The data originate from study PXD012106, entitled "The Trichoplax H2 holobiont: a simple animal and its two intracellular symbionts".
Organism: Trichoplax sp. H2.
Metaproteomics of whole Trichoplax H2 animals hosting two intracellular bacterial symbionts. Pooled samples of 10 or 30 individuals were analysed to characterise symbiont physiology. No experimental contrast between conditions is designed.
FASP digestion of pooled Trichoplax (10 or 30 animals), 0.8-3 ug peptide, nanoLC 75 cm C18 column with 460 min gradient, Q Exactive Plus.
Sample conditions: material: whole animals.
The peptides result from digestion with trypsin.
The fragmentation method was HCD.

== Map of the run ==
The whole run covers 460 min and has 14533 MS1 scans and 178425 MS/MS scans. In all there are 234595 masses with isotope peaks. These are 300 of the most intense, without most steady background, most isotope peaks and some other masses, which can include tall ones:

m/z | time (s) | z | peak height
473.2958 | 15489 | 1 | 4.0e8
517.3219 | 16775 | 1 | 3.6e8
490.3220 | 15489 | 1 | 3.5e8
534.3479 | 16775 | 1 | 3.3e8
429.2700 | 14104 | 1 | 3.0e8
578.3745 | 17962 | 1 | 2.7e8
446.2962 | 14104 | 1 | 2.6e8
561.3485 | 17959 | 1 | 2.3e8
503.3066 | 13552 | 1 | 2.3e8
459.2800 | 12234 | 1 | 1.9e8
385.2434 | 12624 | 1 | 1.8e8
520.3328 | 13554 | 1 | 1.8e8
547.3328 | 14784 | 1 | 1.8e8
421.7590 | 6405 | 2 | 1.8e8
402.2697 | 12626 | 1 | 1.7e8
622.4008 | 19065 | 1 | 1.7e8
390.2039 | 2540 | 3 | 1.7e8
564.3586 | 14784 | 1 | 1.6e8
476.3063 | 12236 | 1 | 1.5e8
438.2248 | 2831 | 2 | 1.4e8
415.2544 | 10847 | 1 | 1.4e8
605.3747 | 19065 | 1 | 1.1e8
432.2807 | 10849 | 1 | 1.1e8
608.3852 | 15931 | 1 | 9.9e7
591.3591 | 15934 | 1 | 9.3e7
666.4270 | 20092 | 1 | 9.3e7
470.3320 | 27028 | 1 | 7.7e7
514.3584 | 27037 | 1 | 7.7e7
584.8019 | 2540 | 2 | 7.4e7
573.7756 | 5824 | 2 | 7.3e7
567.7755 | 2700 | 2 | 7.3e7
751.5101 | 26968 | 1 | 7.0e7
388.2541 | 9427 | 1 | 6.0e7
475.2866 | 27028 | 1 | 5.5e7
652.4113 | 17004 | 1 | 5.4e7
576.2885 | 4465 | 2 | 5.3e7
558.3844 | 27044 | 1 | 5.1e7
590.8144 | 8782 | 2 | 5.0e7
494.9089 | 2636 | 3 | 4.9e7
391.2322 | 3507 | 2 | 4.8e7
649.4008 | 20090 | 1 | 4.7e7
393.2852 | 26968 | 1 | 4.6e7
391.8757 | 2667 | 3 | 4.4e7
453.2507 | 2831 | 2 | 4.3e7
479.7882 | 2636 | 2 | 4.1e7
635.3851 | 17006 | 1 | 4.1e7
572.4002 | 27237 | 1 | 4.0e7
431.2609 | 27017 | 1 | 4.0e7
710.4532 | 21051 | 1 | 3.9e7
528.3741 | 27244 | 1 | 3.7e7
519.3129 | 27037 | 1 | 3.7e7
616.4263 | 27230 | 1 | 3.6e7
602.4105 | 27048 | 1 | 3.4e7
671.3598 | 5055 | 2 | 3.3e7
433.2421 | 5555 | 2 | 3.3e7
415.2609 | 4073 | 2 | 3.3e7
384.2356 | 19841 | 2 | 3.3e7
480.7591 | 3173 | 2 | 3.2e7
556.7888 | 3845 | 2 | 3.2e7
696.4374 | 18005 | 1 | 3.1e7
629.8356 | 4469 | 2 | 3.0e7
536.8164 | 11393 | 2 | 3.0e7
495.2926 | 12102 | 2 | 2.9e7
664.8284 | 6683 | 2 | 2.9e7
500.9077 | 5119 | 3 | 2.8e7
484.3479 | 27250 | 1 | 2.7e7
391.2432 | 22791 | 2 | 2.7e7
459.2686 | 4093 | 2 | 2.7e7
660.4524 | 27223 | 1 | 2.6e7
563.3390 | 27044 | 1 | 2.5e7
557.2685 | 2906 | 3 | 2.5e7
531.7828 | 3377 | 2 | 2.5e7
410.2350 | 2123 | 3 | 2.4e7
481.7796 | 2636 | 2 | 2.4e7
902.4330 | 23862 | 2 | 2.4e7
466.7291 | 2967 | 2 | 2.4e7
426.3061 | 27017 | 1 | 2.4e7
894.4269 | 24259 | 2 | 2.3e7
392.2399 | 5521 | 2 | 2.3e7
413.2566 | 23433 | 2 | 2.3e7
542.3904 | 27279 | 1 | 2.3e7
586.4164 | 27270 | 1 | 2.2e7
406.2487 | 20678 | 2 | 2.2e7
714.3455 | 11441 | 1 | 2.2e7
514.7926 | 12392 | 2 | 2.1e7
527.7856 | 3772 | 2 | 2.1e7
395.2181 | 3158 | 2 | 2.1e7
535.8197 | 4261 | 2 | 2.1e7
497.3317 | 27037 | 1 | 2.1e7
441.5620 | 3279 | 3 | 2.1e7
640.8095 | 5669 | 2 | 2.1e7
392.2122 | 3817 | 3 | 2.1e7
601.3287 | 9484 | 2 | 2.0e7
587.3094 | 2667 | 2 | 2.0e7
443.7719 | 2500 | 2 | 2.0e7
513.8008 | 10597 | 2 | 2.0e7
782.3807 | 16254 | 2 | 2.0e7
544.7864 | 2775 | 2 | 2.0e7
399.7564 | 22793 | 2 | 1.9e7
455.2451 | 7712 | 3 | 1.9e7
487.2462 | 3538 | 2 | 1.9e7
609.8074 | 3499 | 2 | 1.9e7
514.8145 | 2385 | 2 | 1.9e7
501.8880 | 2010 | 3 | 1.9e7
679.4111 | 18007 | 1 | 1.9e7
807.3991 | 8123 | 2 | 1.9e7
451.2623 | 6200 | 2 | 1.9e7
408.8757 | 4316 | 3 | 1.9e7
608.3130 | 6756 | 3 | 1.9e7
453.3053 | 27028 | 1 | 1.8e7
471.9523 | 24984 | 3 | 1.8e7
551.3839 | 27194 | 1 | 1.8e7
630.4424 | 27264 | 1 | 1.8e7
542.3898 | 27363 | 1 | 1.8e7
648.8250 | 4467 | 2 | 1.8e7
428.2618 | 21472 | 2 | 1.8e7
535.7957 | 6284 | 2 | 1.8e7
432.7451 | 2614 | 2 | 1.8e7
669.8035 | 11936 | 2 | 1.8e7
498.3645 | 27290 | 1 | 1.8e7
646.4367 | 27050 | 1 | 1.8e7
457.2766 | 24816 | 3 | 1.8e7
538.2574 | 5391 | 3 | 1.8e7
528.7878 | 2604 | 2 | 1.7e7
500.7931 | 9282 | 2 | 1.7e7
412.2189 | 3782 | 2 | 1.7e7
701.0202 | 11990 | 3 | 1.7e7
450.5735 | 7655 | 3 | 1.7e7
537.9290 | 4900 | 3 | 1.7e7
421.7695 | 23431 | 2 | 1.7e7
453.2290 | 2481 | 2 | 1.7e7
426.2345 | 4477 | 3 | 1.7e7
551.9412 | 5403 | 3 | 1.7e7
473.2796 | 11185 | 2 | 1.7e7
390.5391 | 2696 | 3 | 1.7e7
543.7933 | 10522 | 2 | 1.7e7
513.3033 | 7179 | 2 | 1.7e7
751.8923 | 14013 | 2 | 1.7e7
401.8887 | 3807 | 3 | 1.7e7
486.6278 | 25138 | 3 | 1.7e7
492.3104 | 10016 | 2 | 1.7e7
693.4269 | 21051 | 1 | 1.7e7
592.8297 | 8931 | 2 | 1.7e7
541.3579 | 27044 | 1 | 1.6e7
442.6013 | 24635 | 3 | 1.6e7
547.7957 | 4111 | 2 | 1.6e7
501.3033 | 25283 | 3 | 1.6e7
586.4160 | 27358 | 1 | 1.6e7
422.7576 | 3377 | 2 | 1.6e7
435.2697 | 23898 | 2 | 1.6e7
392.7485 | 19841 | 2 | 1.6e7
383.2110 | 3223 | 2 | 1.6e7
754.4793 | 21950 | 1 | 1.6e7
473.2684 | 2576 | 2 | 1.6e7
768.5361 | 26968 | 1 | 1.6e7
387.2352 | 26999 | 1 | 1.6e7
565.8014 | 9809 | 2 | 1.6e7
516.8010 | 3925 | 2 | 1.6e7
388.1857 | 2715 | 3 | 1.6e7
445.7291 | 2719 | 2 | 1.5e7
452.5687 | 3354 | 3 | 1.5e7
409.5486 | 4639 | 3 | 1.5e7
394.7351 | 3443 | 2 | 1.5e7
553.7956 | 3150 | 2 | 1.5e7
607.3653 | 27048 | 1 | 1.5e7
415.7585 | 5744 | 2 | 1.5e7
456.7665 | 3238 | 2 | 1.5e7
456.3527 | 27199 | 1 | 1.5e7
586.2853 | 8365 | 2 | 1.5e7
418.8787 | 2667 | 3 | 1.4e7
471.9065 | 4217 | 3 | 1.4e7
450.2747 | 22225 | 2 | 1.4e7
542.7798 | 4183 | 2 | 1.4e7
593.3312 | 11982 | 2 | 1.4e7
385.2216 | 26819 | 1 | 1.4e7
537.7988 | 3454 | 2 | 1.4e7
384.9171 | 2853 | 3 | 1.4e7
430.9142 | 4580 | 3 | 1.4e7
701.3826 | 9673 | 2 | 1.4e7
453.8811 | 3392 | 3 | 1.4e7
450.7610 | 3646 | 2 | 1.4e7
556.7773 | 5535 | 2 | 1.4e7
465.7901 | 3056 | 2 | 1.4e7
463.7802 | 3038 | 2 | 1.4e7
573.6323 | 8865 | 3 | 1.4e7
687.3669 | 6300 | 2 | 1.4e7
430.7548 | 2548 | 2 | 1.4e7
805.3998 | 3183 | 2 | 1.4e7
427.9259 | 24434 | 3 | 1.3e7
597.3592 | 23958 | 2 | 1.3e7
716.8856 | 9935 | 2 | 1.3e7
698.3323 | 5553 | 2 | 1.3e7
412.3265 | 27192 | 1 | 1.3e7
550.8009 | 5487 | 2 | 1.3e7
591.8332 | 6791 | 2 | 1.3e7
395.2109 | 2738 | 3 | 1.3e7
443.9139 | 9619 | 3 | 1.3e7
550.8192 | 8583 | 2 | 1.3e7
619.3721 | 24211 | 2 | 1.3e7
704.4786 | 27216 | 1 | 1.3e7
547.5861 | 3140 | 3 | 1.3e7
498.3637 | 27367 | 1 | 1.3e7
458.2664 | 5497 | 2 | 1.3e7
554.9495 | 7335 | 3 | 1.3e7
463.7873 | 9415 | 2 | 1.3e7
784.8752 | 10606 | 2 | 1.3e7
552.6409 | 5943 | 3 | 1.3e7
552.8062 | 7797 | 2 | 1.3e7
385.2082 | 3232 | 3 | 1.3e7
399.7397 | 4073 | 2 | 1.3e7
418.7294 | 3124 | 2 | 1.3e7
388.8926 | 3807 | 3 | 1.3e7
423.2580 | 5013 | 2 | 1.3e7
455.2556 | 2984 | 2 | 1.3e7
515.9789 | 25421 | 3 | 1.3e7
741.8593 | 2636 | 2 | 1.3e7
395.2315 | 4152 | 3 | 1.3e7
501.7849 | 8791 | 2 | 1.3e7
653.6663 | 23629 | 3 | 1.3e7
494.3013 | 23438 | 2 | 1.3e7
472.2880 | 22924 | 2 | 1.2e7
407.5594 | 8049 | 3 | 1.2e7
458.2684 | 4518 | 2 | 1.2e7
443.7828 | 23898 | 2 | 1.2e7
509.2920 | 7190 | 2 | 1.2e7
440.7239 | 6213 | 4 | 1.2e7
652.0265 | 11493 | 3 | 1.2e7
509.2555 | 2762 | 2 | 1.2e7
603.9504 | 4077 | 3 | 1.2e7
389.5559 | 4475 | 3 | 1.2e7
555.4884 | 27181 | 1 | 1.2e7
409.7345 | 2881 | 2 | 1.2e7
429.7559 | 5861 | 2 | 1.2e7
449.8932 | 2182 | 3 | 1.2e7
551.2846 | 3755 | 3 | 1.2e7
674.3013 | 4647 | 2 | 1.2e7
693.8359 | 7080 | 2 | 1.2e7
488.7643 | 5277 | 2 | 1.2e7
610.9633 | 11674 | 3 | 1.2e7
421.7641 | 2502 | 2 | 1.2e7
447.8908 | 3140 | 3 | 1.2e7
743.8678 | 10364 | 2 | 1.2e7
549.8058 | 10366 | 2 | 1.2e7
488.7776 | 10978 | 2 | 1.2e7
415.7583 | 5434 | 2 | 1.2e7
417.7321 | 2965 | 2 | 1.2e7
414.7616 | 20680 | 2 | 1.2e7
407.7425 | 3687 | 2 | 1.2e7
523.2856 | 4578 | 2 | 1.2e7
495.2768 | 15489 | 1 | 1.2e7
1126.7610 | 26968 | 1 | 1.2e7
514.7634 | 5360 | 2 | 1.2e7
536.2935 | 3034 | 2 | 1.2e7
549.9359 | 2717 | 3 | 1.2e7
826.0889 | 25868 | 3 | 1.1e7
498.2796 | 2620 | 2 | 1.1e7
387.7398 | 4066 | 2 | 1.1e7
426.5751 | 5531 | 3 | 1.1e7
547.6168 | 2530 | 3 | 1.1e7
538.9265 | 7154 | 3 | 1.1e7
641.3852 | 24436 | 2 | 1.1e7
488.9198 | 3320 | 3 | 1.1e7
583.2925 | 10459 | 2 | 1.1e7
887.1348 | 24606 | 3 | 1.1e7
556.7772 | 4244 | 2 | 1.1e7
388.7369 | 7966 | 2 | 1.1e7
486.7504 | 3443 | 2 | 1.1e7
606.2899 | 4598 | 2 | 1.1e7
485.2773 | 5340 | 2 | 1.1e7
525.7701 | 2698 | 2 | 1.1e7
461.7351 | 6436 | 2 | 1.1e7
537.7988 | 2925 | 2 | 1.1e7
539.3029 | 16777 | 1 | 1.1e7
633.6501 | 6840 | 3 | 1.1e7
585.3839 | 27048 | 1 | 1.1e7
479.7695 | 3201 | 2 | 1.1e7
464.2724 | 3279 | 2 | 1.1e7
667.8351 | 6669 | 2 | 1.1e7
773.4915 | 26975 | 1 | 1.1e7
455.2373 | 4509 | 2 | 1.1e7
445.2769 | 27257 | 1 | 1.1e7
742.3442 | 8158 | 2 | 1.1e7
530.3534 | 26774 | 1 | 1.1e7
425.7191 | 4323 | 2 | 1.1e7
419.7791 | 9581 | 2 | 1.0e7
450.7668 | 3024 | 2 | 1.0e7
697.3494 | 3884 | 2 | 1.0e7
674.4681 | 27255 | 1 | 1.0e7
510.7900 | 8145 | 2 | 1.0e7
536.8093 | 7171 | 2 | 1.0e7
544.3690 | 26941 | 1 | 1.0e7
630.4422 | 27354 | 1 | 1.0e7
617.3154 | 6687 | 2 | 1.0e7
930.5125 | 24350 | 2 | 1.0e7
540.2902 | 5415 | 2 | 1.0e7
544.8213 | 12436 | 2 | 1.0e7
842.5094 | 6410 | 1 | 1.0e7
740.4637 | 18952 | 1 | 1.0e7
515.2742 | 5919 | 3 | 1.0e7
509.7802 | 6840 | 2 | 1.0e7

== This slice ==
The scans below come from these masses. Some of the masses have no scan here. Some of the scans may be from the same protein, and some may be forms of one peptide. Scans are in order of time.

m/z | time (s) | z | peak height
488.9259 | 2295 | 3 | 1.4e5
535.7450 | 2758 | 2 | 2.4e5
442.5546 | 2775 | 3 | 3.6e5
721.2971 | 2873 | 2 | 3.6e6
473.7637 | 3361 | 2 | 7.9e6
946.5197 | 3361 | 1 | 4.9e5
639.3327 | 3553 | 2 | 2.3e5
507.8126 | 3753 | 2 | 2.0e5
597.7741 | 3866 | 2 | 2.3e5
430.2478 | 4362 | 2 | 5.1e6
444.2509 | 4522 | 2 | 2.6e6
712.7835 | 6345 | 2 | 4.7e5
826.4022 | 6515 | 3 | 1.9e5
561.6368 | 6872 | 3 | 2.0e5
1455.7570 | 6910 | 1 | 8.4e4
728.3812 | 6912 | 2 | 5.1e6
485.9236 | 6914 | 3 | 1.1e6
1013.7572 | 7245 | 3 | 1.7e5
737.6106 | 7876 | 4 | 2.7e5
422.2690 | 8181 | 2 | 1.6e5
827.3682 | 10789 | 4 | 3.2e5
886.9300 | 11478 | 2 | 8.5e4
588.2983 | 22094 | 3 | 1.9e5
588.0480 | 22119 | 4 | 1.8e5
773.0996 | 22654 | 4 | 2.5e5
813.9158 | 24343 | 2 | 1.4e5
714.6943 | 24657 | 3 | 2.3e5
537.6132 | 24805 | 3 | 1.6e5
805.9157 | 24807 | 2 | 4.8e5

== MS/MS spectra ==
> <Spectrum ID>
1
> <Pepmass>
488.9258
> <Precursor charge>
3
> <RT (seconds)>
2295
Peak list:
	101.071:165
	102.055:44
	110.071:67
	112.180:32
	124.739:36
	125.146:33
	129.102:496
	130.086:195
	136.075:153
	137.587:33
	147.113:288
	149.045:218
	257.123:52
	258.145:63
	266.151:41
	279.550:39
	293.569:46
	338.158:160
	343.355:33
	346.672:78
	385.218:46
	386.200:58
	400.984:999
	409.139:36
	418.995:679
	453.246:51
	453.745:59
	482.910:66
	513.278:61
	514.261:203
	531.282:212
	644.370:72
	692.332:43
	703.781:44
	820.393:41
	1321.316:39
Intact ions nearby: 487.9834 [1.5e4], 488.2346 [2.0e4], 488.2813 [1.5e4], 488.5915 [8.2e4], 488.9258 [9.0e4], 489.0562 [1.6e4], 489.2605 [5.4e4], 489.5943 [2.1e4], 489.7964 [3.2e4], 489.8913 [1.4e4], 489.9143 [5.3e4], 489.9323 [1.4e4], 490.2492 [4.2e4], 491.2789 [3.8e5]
Peak assignments:
147.113 y1 +K
531.282 y4 +QQQ
266.151 y4++
644.370 y5 +L
692.332 b5
346.672 b5++
820.393 b6 +Q
129.102 y1-H2O
130.086 y1-NH3
258.145 y2-NH3
385.218 y3-H2O
386.200 y3-NH3
513.278 y4-H2O
514.261 y4-NH3
338.158 b5-NH3++
482.910 parent-NH3+++
101.071 Imm-Q
102.055 Imm-E
136.075 Imm-Y
Best candidate: KRYEDQLQQQK picked at isotope +1
Conf.: highly likely
Lower-ranked matches: none

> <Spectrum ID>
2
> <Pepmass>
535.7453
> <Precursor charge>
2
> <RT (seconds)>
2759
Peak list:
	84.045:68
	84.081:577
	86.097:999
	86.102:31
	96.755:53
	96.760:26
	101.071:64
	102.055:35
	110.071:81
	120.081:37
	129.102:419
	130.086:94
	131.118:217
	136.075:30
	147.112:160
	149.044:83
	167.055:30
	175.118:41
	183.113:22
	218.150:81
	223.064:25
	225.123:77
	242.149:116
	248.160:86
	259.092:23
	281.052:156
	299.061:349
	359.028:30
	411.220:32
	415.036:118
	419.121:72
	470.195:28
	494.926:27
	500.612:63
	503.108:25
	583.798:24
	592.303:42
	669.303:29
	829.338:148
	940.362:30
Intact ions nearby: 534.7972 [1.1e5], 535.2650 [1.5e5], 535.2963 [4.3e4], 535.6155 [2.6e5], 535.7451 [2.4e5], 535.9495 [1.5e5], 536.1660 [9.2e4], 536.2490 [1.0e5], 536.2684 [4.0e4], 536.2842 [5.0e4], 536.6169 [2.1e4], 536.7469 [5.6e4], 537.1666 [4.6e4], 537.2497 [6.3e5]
Peak assignments:
147.112 y1 +K
248.160 y2 +T
411.220 y3 +Y
669.303 y5 +EE
829.338 y6 +C[Carbamidomethyl]
242.149 b2 +IQ
129.102 y1-H2O
130.086 y1-NH3
940.362 y7-NH3
470.195 y7-H2O++
225.123 b2-NH3
419.121 int C[Carbamidomethyl]EE
84.045 Imm-E-H2O
84.081 Imm-K-NH3
86.097 Imm-L/I
101.071 Imm-Q
102.055 Imm-E
136.075 Imm-Y
Best candidate: IQC[Carbamidomethyl]EEYTK
Conf.: almost certain
Lower-ranked matches: none

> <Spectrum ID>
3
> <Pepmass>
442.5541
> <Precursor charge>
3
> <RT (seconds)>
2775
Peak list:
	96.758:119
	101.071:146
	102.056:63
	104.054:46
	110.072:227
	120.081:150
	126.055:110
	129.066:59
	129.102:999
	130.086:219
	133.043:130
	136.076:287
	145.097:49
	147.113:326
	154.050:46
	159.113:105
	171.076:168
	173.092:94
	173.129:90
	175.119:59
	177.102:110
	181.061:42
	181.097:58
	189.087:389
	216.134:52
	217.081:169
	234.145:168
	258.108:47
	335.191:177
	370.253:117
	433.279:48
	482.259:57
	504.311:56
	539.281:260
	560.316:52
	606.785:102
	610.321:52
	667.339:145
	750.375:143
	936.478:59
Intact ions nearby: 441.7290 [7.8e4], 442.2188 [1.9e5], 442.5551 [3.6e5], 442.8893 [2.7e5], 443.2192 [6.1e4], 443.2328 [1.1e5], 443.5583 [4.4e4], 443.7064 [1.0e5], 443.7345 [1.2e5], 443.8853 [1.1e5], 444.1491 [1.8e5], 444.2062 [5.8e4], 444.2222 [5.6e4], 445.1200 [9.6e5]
Peak assignments:
147.113 y1 +K
234.145 y2 +S
335.191 y3 +T
482.259 y4 +F
539.281 y5 +G
610.321 y6 +A
667.339 y7 +G
606.785 y11++
129.102 y1-H2O
130.086 y1-NH3
216.134 y2-H2O
101.071 Imm-Q
102.056 Imm-E
120.081 Imm-F
133.043 Imm-C(cam)
Best candidate: LKQEC[Carbamidomethyl]GAGFTSK
Conf.: almost certain
Lower-ranked matches: none

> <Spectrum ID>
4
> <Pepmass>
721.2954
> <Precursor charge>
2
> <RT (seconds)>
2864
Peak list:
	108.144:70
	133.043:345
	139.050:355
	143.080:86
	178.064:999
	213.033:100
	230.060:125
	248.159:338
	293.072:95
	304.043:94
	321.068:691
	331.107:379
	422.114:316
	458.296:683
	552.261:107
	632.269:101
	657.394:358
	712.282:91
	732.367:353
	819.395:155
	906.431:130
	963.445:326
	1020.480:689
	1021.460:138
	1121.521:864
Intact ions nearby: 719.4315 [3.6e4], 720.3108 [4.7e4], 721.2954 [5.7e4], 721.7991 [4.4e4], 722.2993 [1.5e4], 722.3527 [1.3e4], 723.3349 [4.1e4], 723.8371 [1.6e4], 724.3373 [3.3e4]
Peak assignments:
248.159 y2 +TK
458.296 y4 +PL
732.367 y7 +GGC[Carbamidomethyl]
819.395 y8 +S
906.431 y9 +S
963.445 y10 +G
1020.480 y11 +G
1121.521 y12 +T
321.068 b2 +C[Carbamidomethyl]C[Carbamidomethyl]
422.114 b3 +T
552.261 y12-H2O++
632.269 y13-H2O++
133.043 a1
293.072 a2
712.282 parent-H2O++
Best candidate: C[Carbamidomethyl]C[Carbamidomethyl]TGGSSGGC[Carbamidomethyl]PLTK
Conf.: almost certain
Lower-ranked matches: none

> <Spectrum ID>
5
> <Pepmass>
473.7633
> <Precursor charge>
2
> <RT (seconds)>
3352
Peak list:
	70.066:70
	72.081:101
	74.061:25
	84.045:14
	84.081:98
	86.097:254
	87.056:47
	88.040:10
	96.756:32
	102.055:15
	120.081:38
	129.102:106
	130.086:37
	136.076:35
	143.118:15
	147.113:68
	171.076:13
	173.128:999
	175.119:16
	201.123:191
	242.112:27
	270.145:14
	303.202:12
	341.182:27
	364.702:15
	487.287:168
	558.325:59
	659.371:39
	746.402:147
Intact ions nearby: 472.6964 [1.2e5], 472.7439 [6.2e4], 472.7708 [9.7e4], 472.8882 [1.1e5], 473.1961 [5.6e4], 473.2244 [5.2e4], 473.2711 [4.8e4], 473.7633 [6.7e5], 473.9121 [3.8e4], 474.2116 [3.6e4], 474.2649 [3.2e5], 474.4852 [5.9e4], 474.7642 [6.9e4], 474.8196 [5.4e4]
Peak assignments:
147.113 y1 +K
303.202 y3 +GV
487.287 y5 +PS
558.325 y6 +A
659.371 y7 +T
746.402 y8 +S
201.123 b2 +SL
129.102 y1-H2O
130.086 y1-NH3
364.702 y8-H2O++
270.145 b3-H2O
173.128 a2
242.112 int PSG
341.182 int PSGV
70.066 Imm-P
72.081 Imm-V
74.061 Imm-T
84.081 Imm-K-NH3
86.097 Imm-L/I
Best candidate: SLSTAPSGVK
Conf.: almost certain
Lower-ranked matches: none

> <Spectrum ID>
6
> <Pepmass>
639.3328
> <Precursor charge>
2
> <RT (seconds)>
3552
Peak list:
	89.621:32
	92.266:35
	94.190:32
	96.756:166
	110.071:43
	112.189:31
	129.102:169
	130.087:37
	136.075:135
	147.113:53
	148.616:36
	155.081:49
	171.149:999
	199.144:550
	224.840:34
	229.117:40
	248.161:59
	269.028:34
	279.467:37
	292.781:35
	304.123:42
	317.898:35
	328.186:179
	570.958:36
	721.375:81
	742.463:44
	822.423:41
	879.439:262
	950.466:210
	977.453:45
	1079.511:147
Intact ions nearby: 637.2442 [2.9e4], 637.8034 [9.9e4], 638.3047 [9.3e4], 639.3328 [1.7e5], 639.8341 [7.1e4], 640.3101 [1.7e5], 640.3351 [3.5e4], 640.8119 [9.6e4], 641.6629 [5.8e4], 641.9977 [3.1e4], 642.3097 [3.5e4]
Peak assignments:
147.113 y1 +K
248.161 y2 +T
721.375 y7
822.423 y8 +T
879.439 y9 +G
950.466 y10 +A
1079.511 y11 +E
199.144 b2 +VV
328.186 b3 +E
129.102 y1-H2O
130.087 y1-NH3
171.149 a2
229.117 int VE
Best candidate: VVEAGTGSVTETK
Conf.: almost certain
Lower-ranked matches: none

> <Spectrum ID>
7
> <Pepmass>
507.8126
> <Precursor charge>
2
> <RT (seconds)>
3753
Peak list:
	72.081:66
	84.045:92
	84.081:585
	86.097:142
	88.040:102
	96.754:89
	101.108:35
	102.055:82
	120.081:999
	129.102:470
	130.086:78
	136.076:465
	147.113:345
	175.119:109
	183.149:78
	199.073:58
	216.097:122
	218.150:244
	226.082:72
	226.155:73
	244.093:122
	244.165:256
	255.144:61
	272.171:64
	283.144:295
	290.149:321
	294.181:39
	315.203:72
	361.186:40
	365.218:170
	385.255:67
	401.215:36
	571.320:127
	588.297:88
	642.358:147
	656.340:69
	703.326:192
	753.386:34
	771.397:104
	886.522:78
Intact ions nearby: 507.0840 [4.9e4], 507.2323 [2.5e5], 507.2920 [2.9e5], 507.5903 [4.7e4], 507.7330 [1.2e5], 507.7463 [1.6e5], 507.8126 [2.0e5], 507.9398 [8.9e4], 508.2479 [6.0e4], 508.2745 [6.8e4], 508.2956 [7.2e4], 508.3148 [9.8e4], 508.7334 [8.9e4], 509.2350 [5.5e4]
Peak assignments:
147.113 y1 +K
886.522 y8
226.155 b2 +KP
129.102 y1-H2O
130.086 y1-NH3
218.150 b4-NH3++
101.108 a1
72.081 Imm-V
84.045 Imm-E-H2O
84.081 Imm-K-NH3
86.097 Imm-L/I
102.055 Imm-E
Best candidate: KPLLTSVEK
Conf.: highly likely
Lower-ranked matches: none
Probable co-eluting peptide: NEEAGELPR, 2+, precursor 507.75. Ions: y1 175.119, b2 244.093, y2 272.171, y3 385.255, y5 571.320, y6 642.358, y7 771.397

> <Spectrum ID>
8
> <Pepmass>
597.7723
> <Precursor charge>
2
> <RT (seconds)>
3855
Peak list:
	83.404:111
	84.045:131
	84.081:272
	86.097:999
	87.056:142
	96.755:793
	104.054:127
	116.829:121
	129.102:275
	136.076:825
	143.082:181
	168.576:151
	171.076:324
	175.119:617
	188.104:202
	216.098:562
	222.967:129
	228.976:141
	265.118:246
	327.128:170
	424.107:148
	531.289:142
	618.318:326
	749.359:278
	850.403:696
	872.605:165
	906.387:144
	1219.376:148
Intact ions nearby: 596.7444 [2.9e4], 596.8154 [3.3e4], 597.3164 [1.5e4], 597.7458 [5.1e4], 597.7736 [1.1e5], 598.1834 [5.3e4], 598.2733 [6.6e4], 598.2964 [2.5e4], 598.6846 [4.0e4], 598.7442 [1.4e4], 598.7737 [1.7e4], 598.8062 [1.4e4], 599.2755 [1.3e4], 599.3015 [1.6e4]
Peak assignments:
175.119 y1 +R
531.289 y4 +ENL
618.318 y5 +S
749.359 y6 +M
850.403 y7 +T
216.098 b2 +NT
327.128 b3-H2O
87.056 a1
188.104 a2
84.045 Imm-E-H2O
86.097 Imm-L/I
104.054 Imm-M
Best candidate: NTETMSENLR
Conf.: almost certain
Lower-ranked matches: none

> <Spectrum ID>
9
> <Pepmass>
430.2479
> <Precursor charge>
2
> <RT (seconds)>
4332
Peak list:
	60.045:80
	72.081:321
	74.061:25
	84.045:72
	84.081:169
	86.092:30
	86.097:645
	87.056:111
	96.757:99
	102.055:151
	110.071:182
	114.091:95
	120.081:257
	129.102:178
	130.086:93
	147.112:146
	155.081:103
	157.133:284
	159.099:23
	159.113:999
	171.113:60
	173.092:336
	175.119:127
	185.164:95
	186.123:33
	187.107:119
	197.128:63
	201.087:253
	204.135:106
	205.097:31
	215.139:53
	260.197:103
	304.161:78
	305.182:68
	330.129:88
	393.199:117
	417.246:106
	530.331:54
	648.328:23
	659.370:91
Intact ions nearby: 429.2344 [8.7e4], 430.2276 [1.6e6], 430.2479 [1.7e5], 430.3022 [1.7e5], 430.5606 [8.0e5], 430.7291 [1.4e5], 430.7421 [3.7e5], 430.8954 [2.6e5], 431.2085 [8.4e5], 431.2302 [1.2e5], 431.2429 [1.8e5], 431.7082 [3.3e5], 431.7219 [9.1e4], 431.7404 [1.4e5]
Peak assignments:
175.119 y1 +R
304.161 y2 +E
417.246 y3 +I
530.331 y4 +L
215.139 a2
60.045 Imm-S
84.045 Imm-E-H2O
86.097 Imm-L/I
102.055 Imm-E
Best candidate: IESLIER
Conf.: about even
Lower-ranked matches: none

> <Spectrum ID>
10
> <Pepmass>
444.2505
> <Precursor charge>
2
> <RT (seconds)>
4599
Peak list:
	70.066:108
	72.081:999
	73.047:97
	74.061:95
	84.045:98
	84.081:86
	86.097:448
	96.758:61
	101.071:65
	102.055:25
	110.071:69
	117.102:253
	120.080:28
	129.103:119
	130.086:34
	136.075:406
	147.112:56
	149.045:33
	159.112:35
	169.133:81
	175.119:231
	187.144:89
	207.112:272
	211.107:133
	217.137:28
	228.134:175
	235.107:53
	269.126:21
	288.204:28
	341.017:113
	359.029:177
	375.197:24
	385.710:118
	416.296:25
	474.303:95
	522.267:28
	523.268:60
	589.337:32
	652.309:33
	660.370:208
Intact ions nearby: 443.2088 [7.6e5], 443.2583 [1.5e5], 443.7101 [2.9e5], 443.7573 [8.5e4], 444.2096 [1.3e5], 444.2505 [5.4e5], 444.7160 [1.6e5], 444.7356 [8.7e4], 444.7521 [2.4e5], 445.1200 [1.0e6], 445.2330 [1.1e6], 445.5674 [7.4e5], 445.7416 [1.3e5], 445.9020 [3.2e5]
Peak assignments:
175.119 y1 +R
288.204 y2 +L
474.303 y4 +SV
589.337 y5 +D
660.370 y6 +A
228.134 b2 +VQ
385.710 y7-H2O++
211.107 b2-NH3
72.081 Imm-V
84.045 Imm-Q-NH3
86.097 Imm-L/I
101.071 Imm-Q
Best candidate: VQADSVLR
Conf.: almost certain
Lower-ranked matches: none

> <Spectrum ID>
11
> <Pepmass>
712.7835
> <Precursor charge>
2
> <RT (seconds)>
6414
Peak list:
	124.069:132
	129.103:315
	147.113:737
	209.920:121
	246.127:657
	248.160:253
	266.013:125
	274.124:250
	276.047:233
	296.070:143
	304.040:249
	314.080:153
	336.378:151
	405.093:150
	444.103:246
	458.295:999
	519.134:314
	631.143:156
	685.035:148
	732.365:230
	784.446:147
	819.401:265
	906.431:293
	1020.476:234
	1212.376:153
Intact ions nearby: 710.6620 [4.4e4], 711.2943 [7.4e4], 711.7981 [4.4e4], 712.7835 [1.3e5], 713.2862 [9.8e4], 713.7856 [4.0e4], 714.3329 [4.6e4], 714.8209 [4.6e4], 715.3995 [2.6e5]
Against scan 4, the neutral mass is about 17.02 Da lighter. The peaks in common include scan 4's y2, y4, y7, y8, y9 and y11. Moved by the same mass: that scan's b2 to 304.040, b3 to 405.093.
Peak assignments:
147.113 y1 +K
248.160 y2 +T
458.295 y4 +PL
732.365 y7 +GGC[Carbamidomethyl]
819.401 y8 +S
906.431 y9 +S
1020.476 y11 +GG
304.040 b2 +C[Pyro-carbamidomethyl]C[Carbamidomethyl]
405.093 b3 +T
519.134 b5 +GG
129.103 y1-H2O
444.103 b4-H2O
276.047 a2
Best candidate: C[Pyro-carbamidomethyl]C[Carbamidomethyl]TGGSSGGC[Carbamidomethyl]PLTK
Conf.: highly likely
Lower-ranked matches: none

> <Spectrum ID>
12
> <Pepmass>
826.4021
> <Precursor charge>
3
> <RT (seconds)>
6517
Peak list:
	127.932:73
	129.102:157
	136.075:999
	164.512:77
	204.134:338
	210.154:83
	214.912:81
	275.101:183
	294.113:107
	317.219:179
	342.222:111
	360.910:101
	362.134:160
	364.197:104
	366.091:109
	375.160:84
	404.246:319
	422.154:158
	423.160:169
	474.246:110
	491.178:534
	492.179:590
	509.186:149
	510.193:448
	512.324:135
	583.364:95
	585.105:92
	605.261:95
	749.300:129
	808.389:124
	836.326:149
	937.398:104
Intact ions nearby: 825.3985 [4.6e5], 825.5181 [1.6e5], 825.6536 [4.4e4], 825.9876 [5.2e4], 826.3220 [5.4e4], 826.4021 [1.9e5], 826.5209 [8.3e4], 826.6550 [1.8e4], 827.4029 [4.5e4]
Peak assignments: none
Best candidate: no peptide assigned

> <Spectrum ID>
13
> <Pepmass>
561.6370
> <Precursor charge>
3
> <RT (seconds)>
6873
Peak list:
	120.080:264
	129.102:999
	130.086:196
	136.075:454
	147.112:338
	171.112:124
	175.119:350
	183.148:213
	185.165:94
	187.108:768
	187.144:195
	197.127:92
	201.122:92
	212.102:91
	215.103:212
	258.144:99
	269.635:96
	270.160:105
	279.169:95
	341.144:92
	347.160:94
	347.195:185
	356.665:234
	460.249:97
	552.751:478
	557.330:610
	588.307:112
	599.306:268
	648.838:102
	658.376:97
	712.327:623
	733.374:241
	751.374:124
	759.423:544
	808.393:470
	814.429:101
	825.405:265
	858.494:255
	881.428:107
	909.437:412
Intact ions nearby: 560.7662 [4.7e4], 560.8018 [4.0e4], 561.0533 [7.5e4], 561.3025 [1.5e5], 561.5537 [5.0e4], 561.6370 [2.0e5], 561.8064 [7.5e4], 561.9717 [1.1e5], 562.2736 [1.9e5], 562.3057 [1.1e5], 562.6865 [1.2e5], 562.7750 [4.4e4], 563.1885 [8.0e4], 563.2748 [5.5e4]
Peak assignments:
147.112 y1 +K
347.195 y3 +AE
557.330 y5 +PI
279.169 y5++
658.376 y6 +T
759.423 y7 +T
858.494 y8 +V
258.144 b2 +KE
712.327 b6
356.665 b6++
825.405 b7 +I
129.102 y1-H2O
130.086 y1-NH3
270.160 y5-H2O++
808.393 b7-NH3
341.144 int ENP
Best candidate: KENPNEIVTTPIAEK
Conf.: almost certain
Lower-ranked matches: none
Probable co-eluting peptide: DVTGYQIGDR, 2+, precursor 562.27. Ions: y1 175.119, b2 215.103, y4 460.249, y5 588.307, y6 751.374, y8 909.437

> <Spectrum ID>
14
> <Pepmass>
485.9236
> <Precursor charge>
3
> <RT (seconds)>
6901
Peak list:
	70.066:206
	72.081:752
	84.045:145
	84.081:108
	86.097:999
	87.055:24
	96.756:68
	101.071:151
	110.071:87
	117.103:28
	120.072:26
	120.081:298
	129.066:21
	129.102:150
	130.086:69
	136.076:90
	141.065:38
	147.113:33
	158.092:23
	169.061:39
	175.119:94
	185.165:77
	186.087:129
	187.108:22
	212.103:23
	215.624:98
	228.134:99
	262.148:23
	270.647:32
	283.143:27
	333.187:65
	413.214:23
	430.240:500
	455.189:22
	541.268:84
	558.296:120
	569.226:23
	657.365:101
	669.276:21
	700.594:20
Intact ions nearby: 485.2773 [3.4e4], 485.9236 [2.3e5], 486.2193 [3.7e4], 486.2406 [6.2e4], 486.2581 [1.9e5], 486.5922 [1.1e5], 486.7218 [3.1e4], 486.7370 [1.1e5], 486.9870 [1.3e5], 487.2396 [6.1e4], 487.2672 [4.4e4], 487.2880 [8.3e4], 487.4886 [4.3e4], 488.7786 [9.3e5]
Peak assignments:
175.119 y1 +R
262.148 y2 +S
333.187 y3 +A
430.240 y4 +P
215.624 y4++
558.296 y5 +Q
657.365 y6 +V
186.087 b2 +AN
413.214 y4-NH3
541.268 y5-NH3
270.647 y5-H2O++
169.061 b2-NH3
669.276 b8-NH3
158.092 a2
129.066 int GA
187.108 int VS
228.134 int VQ
70.066 Imm-P
72.081 Imm-V
84.045 Imm-Q-NH3
86.097 Imm-L/I
87.055 Imm-N
101.071 Imm-Q
Best candidate: ANADVSGAIVQPASR
Conf.: almost certain
Lower-ranked matches: none

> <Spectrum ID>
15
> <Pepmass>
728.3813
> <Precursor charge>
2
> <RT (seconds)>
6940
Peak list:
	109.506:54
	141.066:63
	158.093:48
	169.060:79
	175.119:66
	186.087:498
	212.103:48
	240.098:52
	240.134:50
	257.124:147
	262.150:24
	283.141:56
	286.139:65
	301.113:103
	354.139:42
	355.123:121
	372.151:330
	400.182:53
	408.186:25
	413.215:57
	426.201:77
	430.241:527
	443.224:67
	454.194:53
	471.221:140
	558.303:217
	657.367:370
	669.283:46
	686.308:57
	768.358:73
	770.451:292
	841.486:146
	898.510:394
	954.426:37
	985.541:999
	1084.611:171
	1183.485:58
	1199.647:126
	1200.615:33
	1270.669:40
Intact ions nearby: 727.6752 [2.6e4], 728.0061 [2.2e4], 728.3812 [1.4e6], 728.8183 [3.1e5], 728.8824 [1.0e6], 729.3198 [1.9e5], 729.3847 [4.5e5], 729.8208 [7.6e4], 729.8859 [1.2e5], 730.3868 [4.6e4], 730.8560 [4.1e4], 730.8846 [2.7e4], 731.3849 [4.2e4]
The same neutral mass as scan 14, at another charge. Recurring here: scan 14's b2, y1, y2, y4, y5 and y6.
Peak assignments:
175.119 y1 +R
262.150 y2 +S
430.241 y4 +PA
558.303 y5 +Q
657.367 y6 +V
770.451 y7 +I
841.486 y8 +A
898.510 y9 +G
985.541 y10 +S
1084.611 y11 +V
1199.647 y12 +D
1270.669 y13 +A
186.087 b2 +AN
257.124 b3 +A
372.151 b4 +D
471.221 b5 +V
686.308 b8 +SGA
413.215 y4-NH3
169.060 b2-NH3
240.098 b3-NH3
354.139 b4-H2O
355.123 b4-NH3
454.194 b5-NH3
669.283 b8-NH3
158.093 a2
443.224 a5
286.139 int ADV
301.113 int NAD
400.182 int NADV
Best candidate: ANADVSGAIVQPASR
Conf.: almost certain
Lower-ranked matches: none

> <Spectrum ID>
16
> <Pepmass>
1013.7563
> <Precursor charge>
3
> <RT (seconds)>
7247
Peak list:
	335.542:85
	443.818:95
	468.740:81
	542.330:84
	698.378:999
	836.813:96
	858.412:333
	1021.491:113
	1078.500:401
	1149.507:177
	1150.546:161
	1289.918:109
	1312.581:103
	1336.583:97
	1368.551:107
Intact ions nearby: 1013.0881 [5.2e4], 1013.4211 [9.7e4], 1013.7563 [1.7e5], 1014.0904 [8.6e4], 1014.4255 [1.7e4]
Peak assignments:
698.378 y7
858.412 y8 +C[Carbamidomethyl]
1021.491 y9 +Y
1078.500 y10 +G
1312.581 y12 +YA
Best candidate: SNTGNC[Carbamidomethyl]M[Oxidation]LTSHC[Carbamidomethyl]SGTTYAGYC[Carbamidomethyl]PGPSNVK picked at isotope +2
Conf.: about even
Lower-ranked matches: none

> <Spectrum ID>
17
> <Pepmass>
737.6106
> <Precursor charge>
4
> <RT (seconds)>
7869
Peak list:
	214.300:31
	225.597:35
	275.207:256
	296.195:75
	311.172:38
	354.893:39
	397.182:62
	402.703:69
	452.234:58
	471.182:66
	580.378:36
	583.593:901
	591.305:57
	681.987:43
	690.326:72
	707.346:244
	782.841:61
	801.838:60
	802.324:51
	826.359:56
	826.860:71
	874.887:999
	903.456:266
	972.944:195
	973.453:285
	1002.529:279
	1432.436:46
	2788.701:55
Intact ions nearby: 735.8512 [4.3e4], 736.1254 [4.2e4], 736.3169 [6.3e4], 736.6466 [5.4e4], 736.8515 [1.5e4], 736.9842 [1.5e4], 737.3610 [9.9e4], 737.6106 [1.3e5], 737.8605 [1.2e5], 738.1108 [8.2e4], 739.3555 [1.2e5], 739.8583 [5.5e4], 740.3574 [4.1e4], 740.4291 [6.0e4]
Peak assignments:
275.207 y2 +KK
591.305 y6
782.841 y18++
826.359 y19++ +S
874.887 y20++ +P
583.593 y20+++
972.944 y22++ +PV
681.987 y23+++ +V
397.182 b4
707.346 b8
903.456 b10 +PV
1002.529 b11 +V
690.326 b8-NH3
296.195 int VPV
311.172 int PGGV
471.182 int PSGGGD
826.860 y19++ 13C
973.453 y22++ 13C
Best candidate: GPNQPGGVPVVPVPSGGGDASGGGDKDGSGDKK picked at isotope +1
Conf.: highly likely
Lower-ranked matches: none

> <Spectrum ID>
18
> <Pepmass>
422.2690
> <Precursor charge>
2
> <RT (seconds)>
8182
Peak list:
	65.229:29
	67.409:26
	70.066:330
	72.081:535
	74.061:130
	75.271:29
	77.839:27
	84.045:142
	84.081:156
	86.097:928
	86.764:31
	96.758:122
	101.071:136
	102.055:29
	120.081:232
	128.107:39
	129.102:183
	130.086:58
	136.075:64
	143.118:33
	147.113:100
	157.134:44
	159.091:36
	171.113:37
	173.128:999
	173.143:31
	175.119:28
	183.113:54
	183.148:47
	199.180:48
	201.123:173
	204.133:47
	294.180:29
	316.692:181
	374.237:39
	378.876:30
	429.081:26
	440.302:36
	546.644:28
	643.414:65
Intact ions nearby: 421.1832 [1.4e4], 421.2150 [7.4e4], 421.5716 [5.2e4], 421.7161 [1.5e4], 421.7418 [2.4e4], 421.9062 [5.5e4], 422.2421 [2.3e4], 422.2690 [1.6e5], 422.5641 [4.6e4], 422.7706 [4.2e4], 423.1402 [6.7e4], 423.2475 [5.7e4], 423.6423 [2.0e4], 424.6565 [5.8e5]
Peak assignments:
147.113 y1 +K
204.133 y2 +G
374.237 y4 +GL
643.414 y7 +GIV
201.123 b2 +TV
129.102 y1-H2O
130.086 y1-NH3
183.113 b2-H2O
74.061 a1
173.128 a2
143.118 int GI-CO
171.113 int GI
72.081 Imm-V
84.081 Imm-K-NH3
86.097 Imm-L/I
Best candidate: TVGIVGLGK
Conf.: about even
Lower-ranked matches: none

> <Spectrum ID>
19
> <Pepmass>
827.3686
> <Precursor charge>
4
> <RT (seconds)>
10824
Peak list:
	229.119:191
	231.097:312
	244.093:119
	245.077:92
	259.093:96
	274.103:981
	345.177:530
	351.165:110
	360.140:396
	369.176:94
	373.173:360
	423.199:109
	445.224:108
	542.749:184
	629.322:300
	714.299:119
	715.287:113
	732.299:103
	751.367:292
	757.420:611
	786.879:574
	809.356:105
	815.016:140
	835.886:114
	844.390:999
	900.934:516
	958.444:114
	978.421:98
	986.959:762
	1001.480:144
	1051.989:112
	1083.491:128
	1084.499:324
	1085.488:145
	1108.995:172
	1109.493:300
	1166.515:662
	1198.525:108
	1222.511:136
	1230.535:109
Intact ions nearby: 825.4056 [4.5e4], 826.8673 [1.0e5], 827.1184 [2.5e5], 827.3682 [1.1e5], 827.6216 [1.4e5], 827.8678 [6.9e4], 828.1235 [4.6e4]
Peak assignments: none
Best candidate: unknown

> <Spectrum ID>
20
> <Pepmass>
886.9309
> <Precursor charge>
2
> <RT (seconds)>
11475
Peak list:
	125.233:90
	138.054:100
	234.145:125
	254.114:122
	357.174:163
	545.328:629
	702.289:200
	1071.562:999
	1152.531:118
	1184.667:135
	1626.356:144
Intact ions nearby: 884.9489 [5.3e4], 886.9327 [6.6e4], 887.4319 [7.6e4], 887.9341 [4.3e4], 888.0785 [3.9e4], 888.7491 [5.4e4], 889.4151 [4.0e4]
Peak assignments:
234.145 y2 +SK
545.328 y5 +PTI
1071.562 y10
1184.667 y11 +L
702.289 b7
Best candidate: SDDPSSLPSINDPTISK
Conf.: highly likely
Lower-ranked matches: none

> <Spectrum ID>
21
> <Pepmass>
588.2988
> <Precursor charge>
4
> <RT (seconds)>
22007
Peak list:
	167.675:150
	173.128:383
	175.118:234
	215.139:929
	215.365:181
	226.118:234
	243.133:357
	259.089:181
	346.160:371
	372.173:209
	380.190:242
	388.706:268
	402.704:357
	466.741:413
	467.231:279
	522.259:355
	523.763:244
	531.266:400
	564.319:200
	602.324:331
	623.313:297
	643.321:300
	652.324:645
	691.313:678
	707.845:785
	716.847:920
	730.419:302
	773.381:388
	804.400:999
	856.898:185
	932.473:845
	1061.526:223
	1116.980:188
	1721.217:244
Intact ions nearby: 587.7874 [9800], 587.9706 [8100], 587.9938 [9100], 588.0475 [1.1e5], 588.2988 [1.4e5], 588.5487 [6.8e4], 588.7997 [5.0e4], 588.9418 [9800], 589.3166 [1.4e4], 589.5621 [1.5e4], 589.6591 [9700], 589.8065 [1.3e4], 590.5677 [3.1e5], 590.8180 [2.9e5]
Peak assignments:
691.313 y5
346.160 y5++
804.400 y6 +L
402.704 y6++
467.231 y7++ +E
1061.526 y8 +K
531.266 y8++
643.321 y10++ +HS
707.845 y11++ +E
243.133 b2 +LE
522.259 y8-H2O++
215.139 a2
380.190 int IEH
Best candidate: LEGMFKDIEHSKELM[Oxidation]PHYK picked at isotope +2
Conf.: more likely than not
Lower-ranked matches: none

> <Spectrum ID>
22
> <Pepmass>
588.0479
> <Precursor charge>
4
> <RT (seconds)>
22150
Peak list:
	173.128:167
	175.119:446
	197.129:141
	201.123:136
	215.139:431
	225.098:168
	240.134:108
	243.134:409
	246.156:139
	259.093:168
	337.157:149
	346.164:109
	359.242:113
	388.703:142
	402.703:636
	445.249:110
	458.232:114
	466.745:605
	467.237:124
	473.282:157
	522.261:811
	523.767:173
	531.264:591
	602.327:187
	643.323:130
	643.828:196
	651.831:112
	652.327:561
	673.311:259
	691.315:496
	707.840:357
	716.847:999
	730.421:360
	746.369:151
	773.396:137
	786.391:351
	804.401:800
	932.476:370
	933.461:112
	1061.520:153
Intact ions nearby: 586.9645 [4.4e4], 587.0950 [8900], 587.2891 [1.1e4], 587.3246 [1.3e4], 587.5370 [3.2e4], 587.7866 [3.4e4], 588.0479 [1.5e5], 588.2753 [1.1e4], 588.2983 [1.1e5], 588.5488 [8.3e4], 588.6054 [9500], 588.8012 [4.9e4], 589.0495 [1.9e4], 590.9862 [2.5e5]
Peak assignments:
691.315 y5
346.164 y5++
804.401 y6 +L
402.703 y6++
933.461 y7 +E
467.237 y7++
643.323 y10++ +HSK
707.840 y11++ +E
243.134 b2 +LE
458.232 y7-H2O++
522.261 y8-H2O++
215.139 a2
643.828 y10++ 13C
Best candidate: LEGMFKDIEHSKELM[Oxidation]PHYK picked at isotope +1
Conf.: about even
Lower-ranked matches: none

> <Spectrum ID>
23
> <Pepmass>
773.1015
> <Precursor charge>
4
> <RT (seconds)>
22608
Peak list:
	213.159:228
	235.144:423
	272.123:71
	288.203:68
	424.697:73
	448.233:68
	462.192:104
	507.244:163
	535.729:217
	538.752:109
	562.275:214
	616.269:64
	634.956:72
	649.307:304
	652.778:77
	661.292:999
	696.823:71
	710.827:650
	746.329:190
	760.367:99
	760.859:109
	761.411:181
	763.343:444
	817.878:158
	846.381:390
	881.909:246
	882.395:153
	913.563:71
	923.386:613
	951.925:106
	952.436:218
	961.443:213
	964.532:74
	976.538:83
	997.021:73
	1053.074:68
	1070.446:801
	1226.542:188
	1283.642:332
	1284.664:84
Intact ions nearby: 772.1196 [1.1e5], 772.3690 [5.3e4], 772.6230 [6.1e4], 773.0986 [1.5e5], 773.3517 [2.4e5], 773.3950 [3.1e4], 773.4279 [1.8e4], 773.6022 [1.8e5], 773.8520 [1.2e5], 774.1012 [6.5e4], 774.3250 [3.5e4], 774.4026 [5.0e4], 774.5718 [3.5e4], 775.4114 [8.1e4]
Peak assignments:
288.203 y2 +LR
448.233 y3 +C[Carbamidomethyl]
562.275 y4 +N
649.307 y5 +S
763.343 y6 +N
923.386 y7 +C[Carbamidomethyl]
462.192 y7++
1070.446 y8 +F
535.729 y8++
1226.542 y10 +GV
424.697 b8++
538.752 b10++ +ID
661.292 b12++ +MN
710.827 b13++ +V
760.367 b14++ +V
507.244 b14+++
817.878 b15++ +D
846.381 b16++ +G
881.909 b17++ +A
746.329 y6-NH3
652.778 b12-NH3++
951.925 b19-H2O++
952.436 b19-NH3++
272.123 int VDG
Best candidate: SNHMIGHAIDMNVVDGATGVFC[Carbamidomethyl]NSNC[Carbamidomethyl]LR
Conf.: almost certain
Lower-ranked matches: none

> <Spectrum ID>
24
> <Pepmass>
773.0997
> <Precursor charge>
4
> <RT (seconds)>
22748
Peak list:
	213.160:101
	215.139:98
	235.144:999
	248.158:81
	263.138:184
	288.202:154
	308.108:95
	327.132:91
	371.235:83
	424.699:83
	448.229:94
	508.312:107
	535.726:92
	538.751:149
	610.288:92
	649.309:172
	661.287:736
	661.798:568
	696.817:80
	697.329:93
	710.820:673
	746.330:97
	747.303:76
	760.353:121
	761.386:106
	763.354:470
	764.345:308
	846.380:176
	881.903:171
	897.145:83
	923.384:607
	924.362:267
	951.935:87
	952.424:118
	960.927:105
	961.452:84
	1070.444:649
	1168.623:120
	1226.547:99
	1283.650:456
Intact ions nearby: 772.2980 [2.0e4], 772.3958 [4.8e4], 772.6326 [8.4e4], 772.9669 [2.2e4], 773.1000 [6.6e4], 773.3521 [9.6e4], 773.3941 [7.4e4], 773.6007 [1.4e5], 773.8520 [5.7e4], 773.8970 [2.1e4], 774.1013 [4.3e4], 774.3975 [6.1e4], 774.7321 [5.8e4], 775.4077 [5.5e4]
The same precursor as scan 23, but 2 min later. Shared peaks include that scan's y2, y3, y5, y6, y7, y8, y8++ and y10.
Peak assignments:
288.202 y2 +LR
448.229 y3 +C[Carbamidomethyl]
649.309 y5 +SN
763.354 y6 +N
923.384 y7 +C[Carbamidomethyl]
1070.444 y8 +F
535.726 y8++
1226.547 y10 +GV
424.699 b8++
961.452 b9 +I
538.751 b10++ +D
661.287 b12++ +MN
710.820 b13++ +V
760.353 b14++ +V
846.380 b16++ +DG
881.903 b17++ +A
960.927 b19++ +TG
746.330 y6-NH3
951.935 b19-H2O++
952.424 b19-NH3++
Best candidate: SNHMIGHAIDMNVVDGATGVFC[Carbamidomethyl]NSNC[Carbamidomethyl]LR
Conf.: almost certain
Lower-ranked matches: none

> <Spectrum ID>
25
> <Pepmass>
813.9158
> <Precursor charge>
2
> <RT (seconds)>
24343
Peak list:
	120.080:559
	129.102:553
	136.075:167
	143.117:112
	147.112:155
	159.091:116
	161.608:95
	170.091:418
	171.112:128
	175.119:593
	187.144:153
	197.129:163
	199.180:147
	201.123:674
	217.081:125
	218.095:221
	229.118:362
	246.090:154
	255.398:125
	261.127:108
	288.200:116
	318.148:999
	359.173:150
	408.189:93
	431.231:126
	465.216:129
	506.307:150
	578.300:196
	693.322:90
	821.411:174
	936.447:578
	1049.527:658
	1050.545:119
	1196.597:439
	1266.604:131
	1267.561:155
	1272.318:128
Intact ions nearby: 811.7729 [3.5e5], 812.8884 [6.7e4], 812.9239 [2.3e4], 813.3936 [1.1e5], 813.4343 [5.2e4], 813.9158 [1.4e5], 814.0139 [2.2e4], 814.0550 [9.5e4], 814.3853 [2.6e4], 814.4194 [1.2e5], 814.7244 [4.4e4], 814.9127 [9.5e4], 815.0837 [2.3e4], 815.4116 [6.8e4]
Peak assignments:
175.119 y1 +R
288.200 y2 +L
506.307 y4 +AF
821.411 y7 +EAD
936.447 y8 +D
1049.527 y9 +I
1196.597 y10 +F
171.112 b2 +GL
318.148 b3 +M[Oxidation]
431.231 b4 +L
578.300 b5 +F
143.117 a2
201.123 int ID-CO
229.118 int ID
261.127 int LM[Oxidation]
120.080 Imm-F
Best candidate: GLM[Oxidation]LFIDEADAFLR
Conf.: almost certain
Lower-ranked matches: none

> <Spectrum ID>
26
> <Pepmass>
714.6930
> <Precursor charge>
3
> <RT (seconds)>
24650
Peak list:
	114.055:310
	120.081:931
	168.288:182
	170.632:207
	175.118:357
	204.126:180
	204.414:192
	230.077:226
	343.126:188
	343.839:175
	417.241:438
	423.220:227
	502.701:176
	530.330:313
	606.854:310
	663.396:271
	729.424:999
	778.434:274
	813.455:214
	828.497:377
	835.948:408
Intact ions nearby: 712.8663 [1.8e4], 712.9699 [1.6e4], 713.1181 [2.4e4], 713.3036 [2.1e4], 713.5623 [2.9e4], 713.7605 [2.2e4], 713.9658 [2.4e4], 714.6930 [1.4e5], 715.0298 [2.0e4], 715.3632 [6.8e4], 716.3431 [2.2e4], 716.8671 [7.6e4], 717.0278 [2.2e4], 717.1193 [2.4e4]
Peak assignments:
175.118 y1 +R
417.241 y3 +LE
530.330 y4 +I
729.424 y6 +AQ
828.497 y7 +V
606.854 y10++ +RDL
663.396 y11++ +L
778.434 y13++ +TE
835.948 y14++ +D
114.055 b1 +[Acetyl]-A
343.126 b3 +ND
230.077 int ND
Best candidate: [Acetyl]-ANDEDTELRDLVAQILER
Conf.: almost certain
Lower-ranked matches: none

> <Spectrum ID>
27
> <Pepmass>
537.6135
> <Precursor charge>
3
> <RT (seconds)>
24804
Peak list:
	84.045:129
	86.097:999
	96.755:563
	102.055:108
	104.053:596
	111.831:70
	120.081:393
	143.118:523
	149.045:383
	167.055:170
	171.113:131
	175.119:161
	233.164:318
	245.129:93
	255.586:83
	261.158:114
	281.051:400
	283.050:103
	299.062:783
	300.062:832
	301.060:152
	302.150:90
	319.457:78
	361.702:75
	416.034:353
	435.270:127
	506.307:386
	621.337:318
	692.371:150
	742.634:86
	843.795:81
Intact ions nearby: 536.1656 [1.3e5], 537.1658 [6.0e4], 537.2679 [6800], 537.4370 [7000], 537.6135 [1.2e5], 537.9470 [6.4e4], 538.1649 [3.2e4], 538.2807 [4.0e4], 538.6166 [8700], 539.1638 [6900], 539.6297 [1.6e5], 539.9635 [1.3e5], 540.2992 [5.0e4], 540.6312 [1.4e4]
Against scan 25, the neutral mass is about 16.00 Da lighter. Recurring here: that scan's b2, y1 and y4. Moved by the same mass: that scan's b3 to 302.150.
Peak assignments:
175.119 y1 +R
435.270 y3 +FL
506.307 y4 +A
621.337 y5 +D
692.371 y6 +A
171.113 b2 +GL
302.150 b3 +M
143.118 a2
233.164 int LF-CO
245.129 int LM
261.158 int LF
84.045 Imm-E-H2O
86.097 Imm-L/I
102.055 Imm-E
104.053 Imm-M
120.081 Imm-F
Best candidate: GLMLFIDEADAFLR
Conf.: almost certain
Lower-ranked matches: none

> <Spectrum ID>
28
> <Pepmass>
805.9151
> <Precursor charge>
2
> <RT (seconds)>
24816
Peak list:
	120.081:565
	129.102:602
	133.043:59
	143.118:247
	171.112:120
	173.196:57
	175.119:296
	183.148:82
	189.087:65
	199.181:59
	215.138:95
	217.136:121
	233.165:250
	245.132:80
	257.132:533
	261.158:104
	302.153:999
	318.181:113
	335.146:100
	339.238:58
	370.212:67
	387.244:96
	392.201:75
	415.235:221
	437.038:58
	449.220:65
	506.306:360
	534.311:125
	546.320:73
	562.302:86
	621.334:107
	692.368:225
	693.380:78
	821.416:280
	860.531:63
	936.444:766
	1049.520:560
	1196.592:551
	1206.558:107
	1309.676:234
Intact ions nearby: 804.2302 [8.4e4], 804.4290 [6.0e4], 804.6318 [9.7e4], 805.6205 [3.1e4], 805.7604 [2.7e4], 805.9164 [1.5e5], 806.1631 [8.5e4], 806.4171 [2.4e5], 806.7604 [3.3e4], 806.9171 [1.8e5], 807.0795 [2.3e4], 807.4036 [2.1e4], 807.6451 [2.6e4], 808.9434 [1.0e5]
The same neutral mass as scan 27, in a different charge state and at about the same time. Shared peaks include that scan's b2, b3, y1, y4, y5 and y6.
Peak assignments:
175.119 y1 +R
506.306 y4 +AFL
621.334 y5 +D
692.368 y6 +A
821.416 y7 +E
936.444 y8 +D
1049.520 y9 +I
1196.592 y10 +F
1309.676 y11 +L
171.112 b2 +GL
302.153 b3 +M
415.235 b4 +L
562.302 b5 +F
143.118 a2
387.244 a4
534.311 a5
217.136 int LM-CO
233.165 int LF-CO
245.132 int LM
261.158 int LF
392.201 int MLF
120.081 Imm-F
Best candidate: GLMLFIDEADAFLR
Conf.: almost certain
Lower-ranked matches: none

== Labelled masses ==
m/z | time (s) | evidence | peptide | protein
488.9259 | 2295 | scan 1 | KRYEDQLQQQK picked at isotope +1 | AAA+ ATPase domain-containing protein (B3RZM6)
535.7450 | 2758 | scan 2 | IQC[Carbamidomethyl]EEYTK | Cullin family profile domain-containing protein (B3RTK6)
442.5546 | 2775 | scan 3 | LKQEC[Carbamidomethyl]GAGFTSK | Cullin family profile domain-containing protein (B3RTK6)
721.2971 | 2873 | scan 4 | C[Carbamidomethyl]C[Carbamidomethyl]TGGSSGGC[Carbamidomethyl]PLTK | Peptidase M15C domain-containing protein (B3SC14)
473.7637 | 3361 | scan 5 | SLSTAPSGVK | Peptidase M15C domain-containing protein (B3SC14)
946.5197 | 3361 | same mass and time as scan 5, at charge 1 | SLSTAPSGVK | Peptidase M15C domain-containing protein (B3SC14)
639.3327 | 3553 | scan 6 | VVEAGTGSVTETK | Mediator of RNA polymerase II transcription subunit 1 (B3RQG3)
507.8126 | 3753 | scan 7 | KPLLTSVEK | Cullin family profile domain-containing protein (B3RTK6)
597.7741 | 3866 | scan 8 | NTETMSENLR | AAA+ ATPase domain-containing protein (B3RZM6)
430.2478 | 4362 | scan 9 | IESLIER (uncertain) | Cullin family profile domain-containing protein (B3RTK6), if the peptide is right
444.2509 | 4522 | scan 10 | VQADSVLR | Peptidase M15C domain-containing protein (B3SC14)
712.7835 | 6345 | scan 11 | C[Pyro-carbamidomethyl]C[Carbamidomethyl]TGGSSGGC[Carbamidomethyl]PLTK | Peptidase M15C domain-containing protein (B3SC14)
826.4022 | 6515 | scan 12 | no label | -
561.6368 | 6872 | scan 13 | KENPNEIVTTPIAEK | Uncharacterized protein (B3S2F3)
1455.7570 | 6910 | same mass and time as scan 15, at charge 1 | ANADVSGAIVQPASR | Peptidase M15C domain-containing protein (B3SC14)
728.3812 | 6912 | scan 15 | ANADVSGAIVQPASR | Peptidase M15C domain-containing protein (B3SC14)
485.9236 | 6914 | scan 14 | ANADVSGAIVQPASR | Peptidase M15C domain-containing protein (B3SC14)
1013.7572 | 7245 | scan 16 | SNTGNC[Carbamidomethyl]M[Oxidation]LTSHC[Carbamidomethyl]SGTTYAGYC[Carbamidomethyl]PGPSNVK picked at isotope +2 (uncertain) | Peptidase M15C domain-containing protein (B3SC14), if the peptide is right
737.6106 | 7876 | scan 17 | GPNQPGGVPVVPVPSGGGDASGGGDKDGSGDKK picked at isotope +1 | AAA+ ATPase domain-containing protein (B3RZM6)
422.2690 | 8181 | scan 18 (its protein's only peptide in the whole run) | TVGIVGLGK (uncertain) | Glyoxylate reductase/hydroxypyruvate reductase (B3RK84), if the peptide is right (rests on one peptide)
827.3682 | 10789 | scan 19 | no label | -
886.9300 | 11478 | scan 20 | SDDPSSLPSINDPTISK | Mediator of RNA polymerase II transcription subunit 1 (B3RQG3)
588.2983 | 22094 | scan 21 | LEGMFKDIEHSKELM[Oxidation]PHYK picked at isotope +2 (uncertain) | Cullin family profile domain-containing protein (B3RTK6), if the peptide is right
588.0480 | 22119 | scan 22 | LEGMFKDIEHSKELM[Oxidation]PHYK picked at isotope +1 (only a guess) | Cullin family profile domain-containing protein (B3RTK6), if the peptide is right
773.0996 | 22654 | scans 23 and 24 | SNHMIGHAIDMNVVDGATGVFC[Carbamidomethyl]NSNC[Carbamidomethyl]LR | Peptidase M15C domain-containing protein (B3SC14)
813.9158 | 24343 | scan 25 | GLM[Oxidation]LFIDEADAFLR | AAA+ ATPase domain-containing protein (B3RZM6)
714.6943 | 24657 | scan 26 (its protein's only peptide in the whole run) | [Acetyl]-ANDEDTELRDLVAQILER | FGFR1 oncogene partner (FOP) N-terminal dimerisation domain-containing protein (B3RY43) (rests on one peptide)
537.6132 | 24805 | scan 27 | GLMLFIDEADAFLR | AAA+ ATPase domain-containing protein (B3RZM6)
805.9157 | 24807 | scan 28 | GLMLFIDEADAFLR | AAA+ ATPase domain-containing protein (B3RZM6)

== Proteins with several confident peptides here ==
- Scans 1, 8, 17, 25, 27 and 28: 4 peptides of AAA+ ATPase domain-containing protein (TRIADDRAFT_26755, B3RZM6, Trichoplax adhaerens). These scans cover residues 10-42, 135-145, 402-415 and 418-427 of its 574 residues.
- Scans 2, 3 and 7: 3 peptides of Cullin family profile domain-containing protein (TRIADDRAFT_24582, B3RTK6, Trichoplax adhaerens). These scans cover residues 78-85, 254-262 and 449-460 of its 729 residues. Scans 9, 21 and 22 may belong here too.
- Scans 4, 5, 10, 11, 14, 15, 23 and 24: 5 peptides of Peptidase M15C domain-containing protein (TRIADDRAFT_64380, B3SC14, Trichoplax adhaerens). These scans cover residues 90-103, 146-198 and 204-211 of its 248 residues. Scan 16 may belong here too.
- Scans 6 and 20: 2 peptides of Mediator of RNA polymerase II transcription subunit 1 (TRIADDRAFT_54978, B3RQG3, Trichoplax adhaerens). These scans cover residues 643-655 and 853-869 of its 928 residues.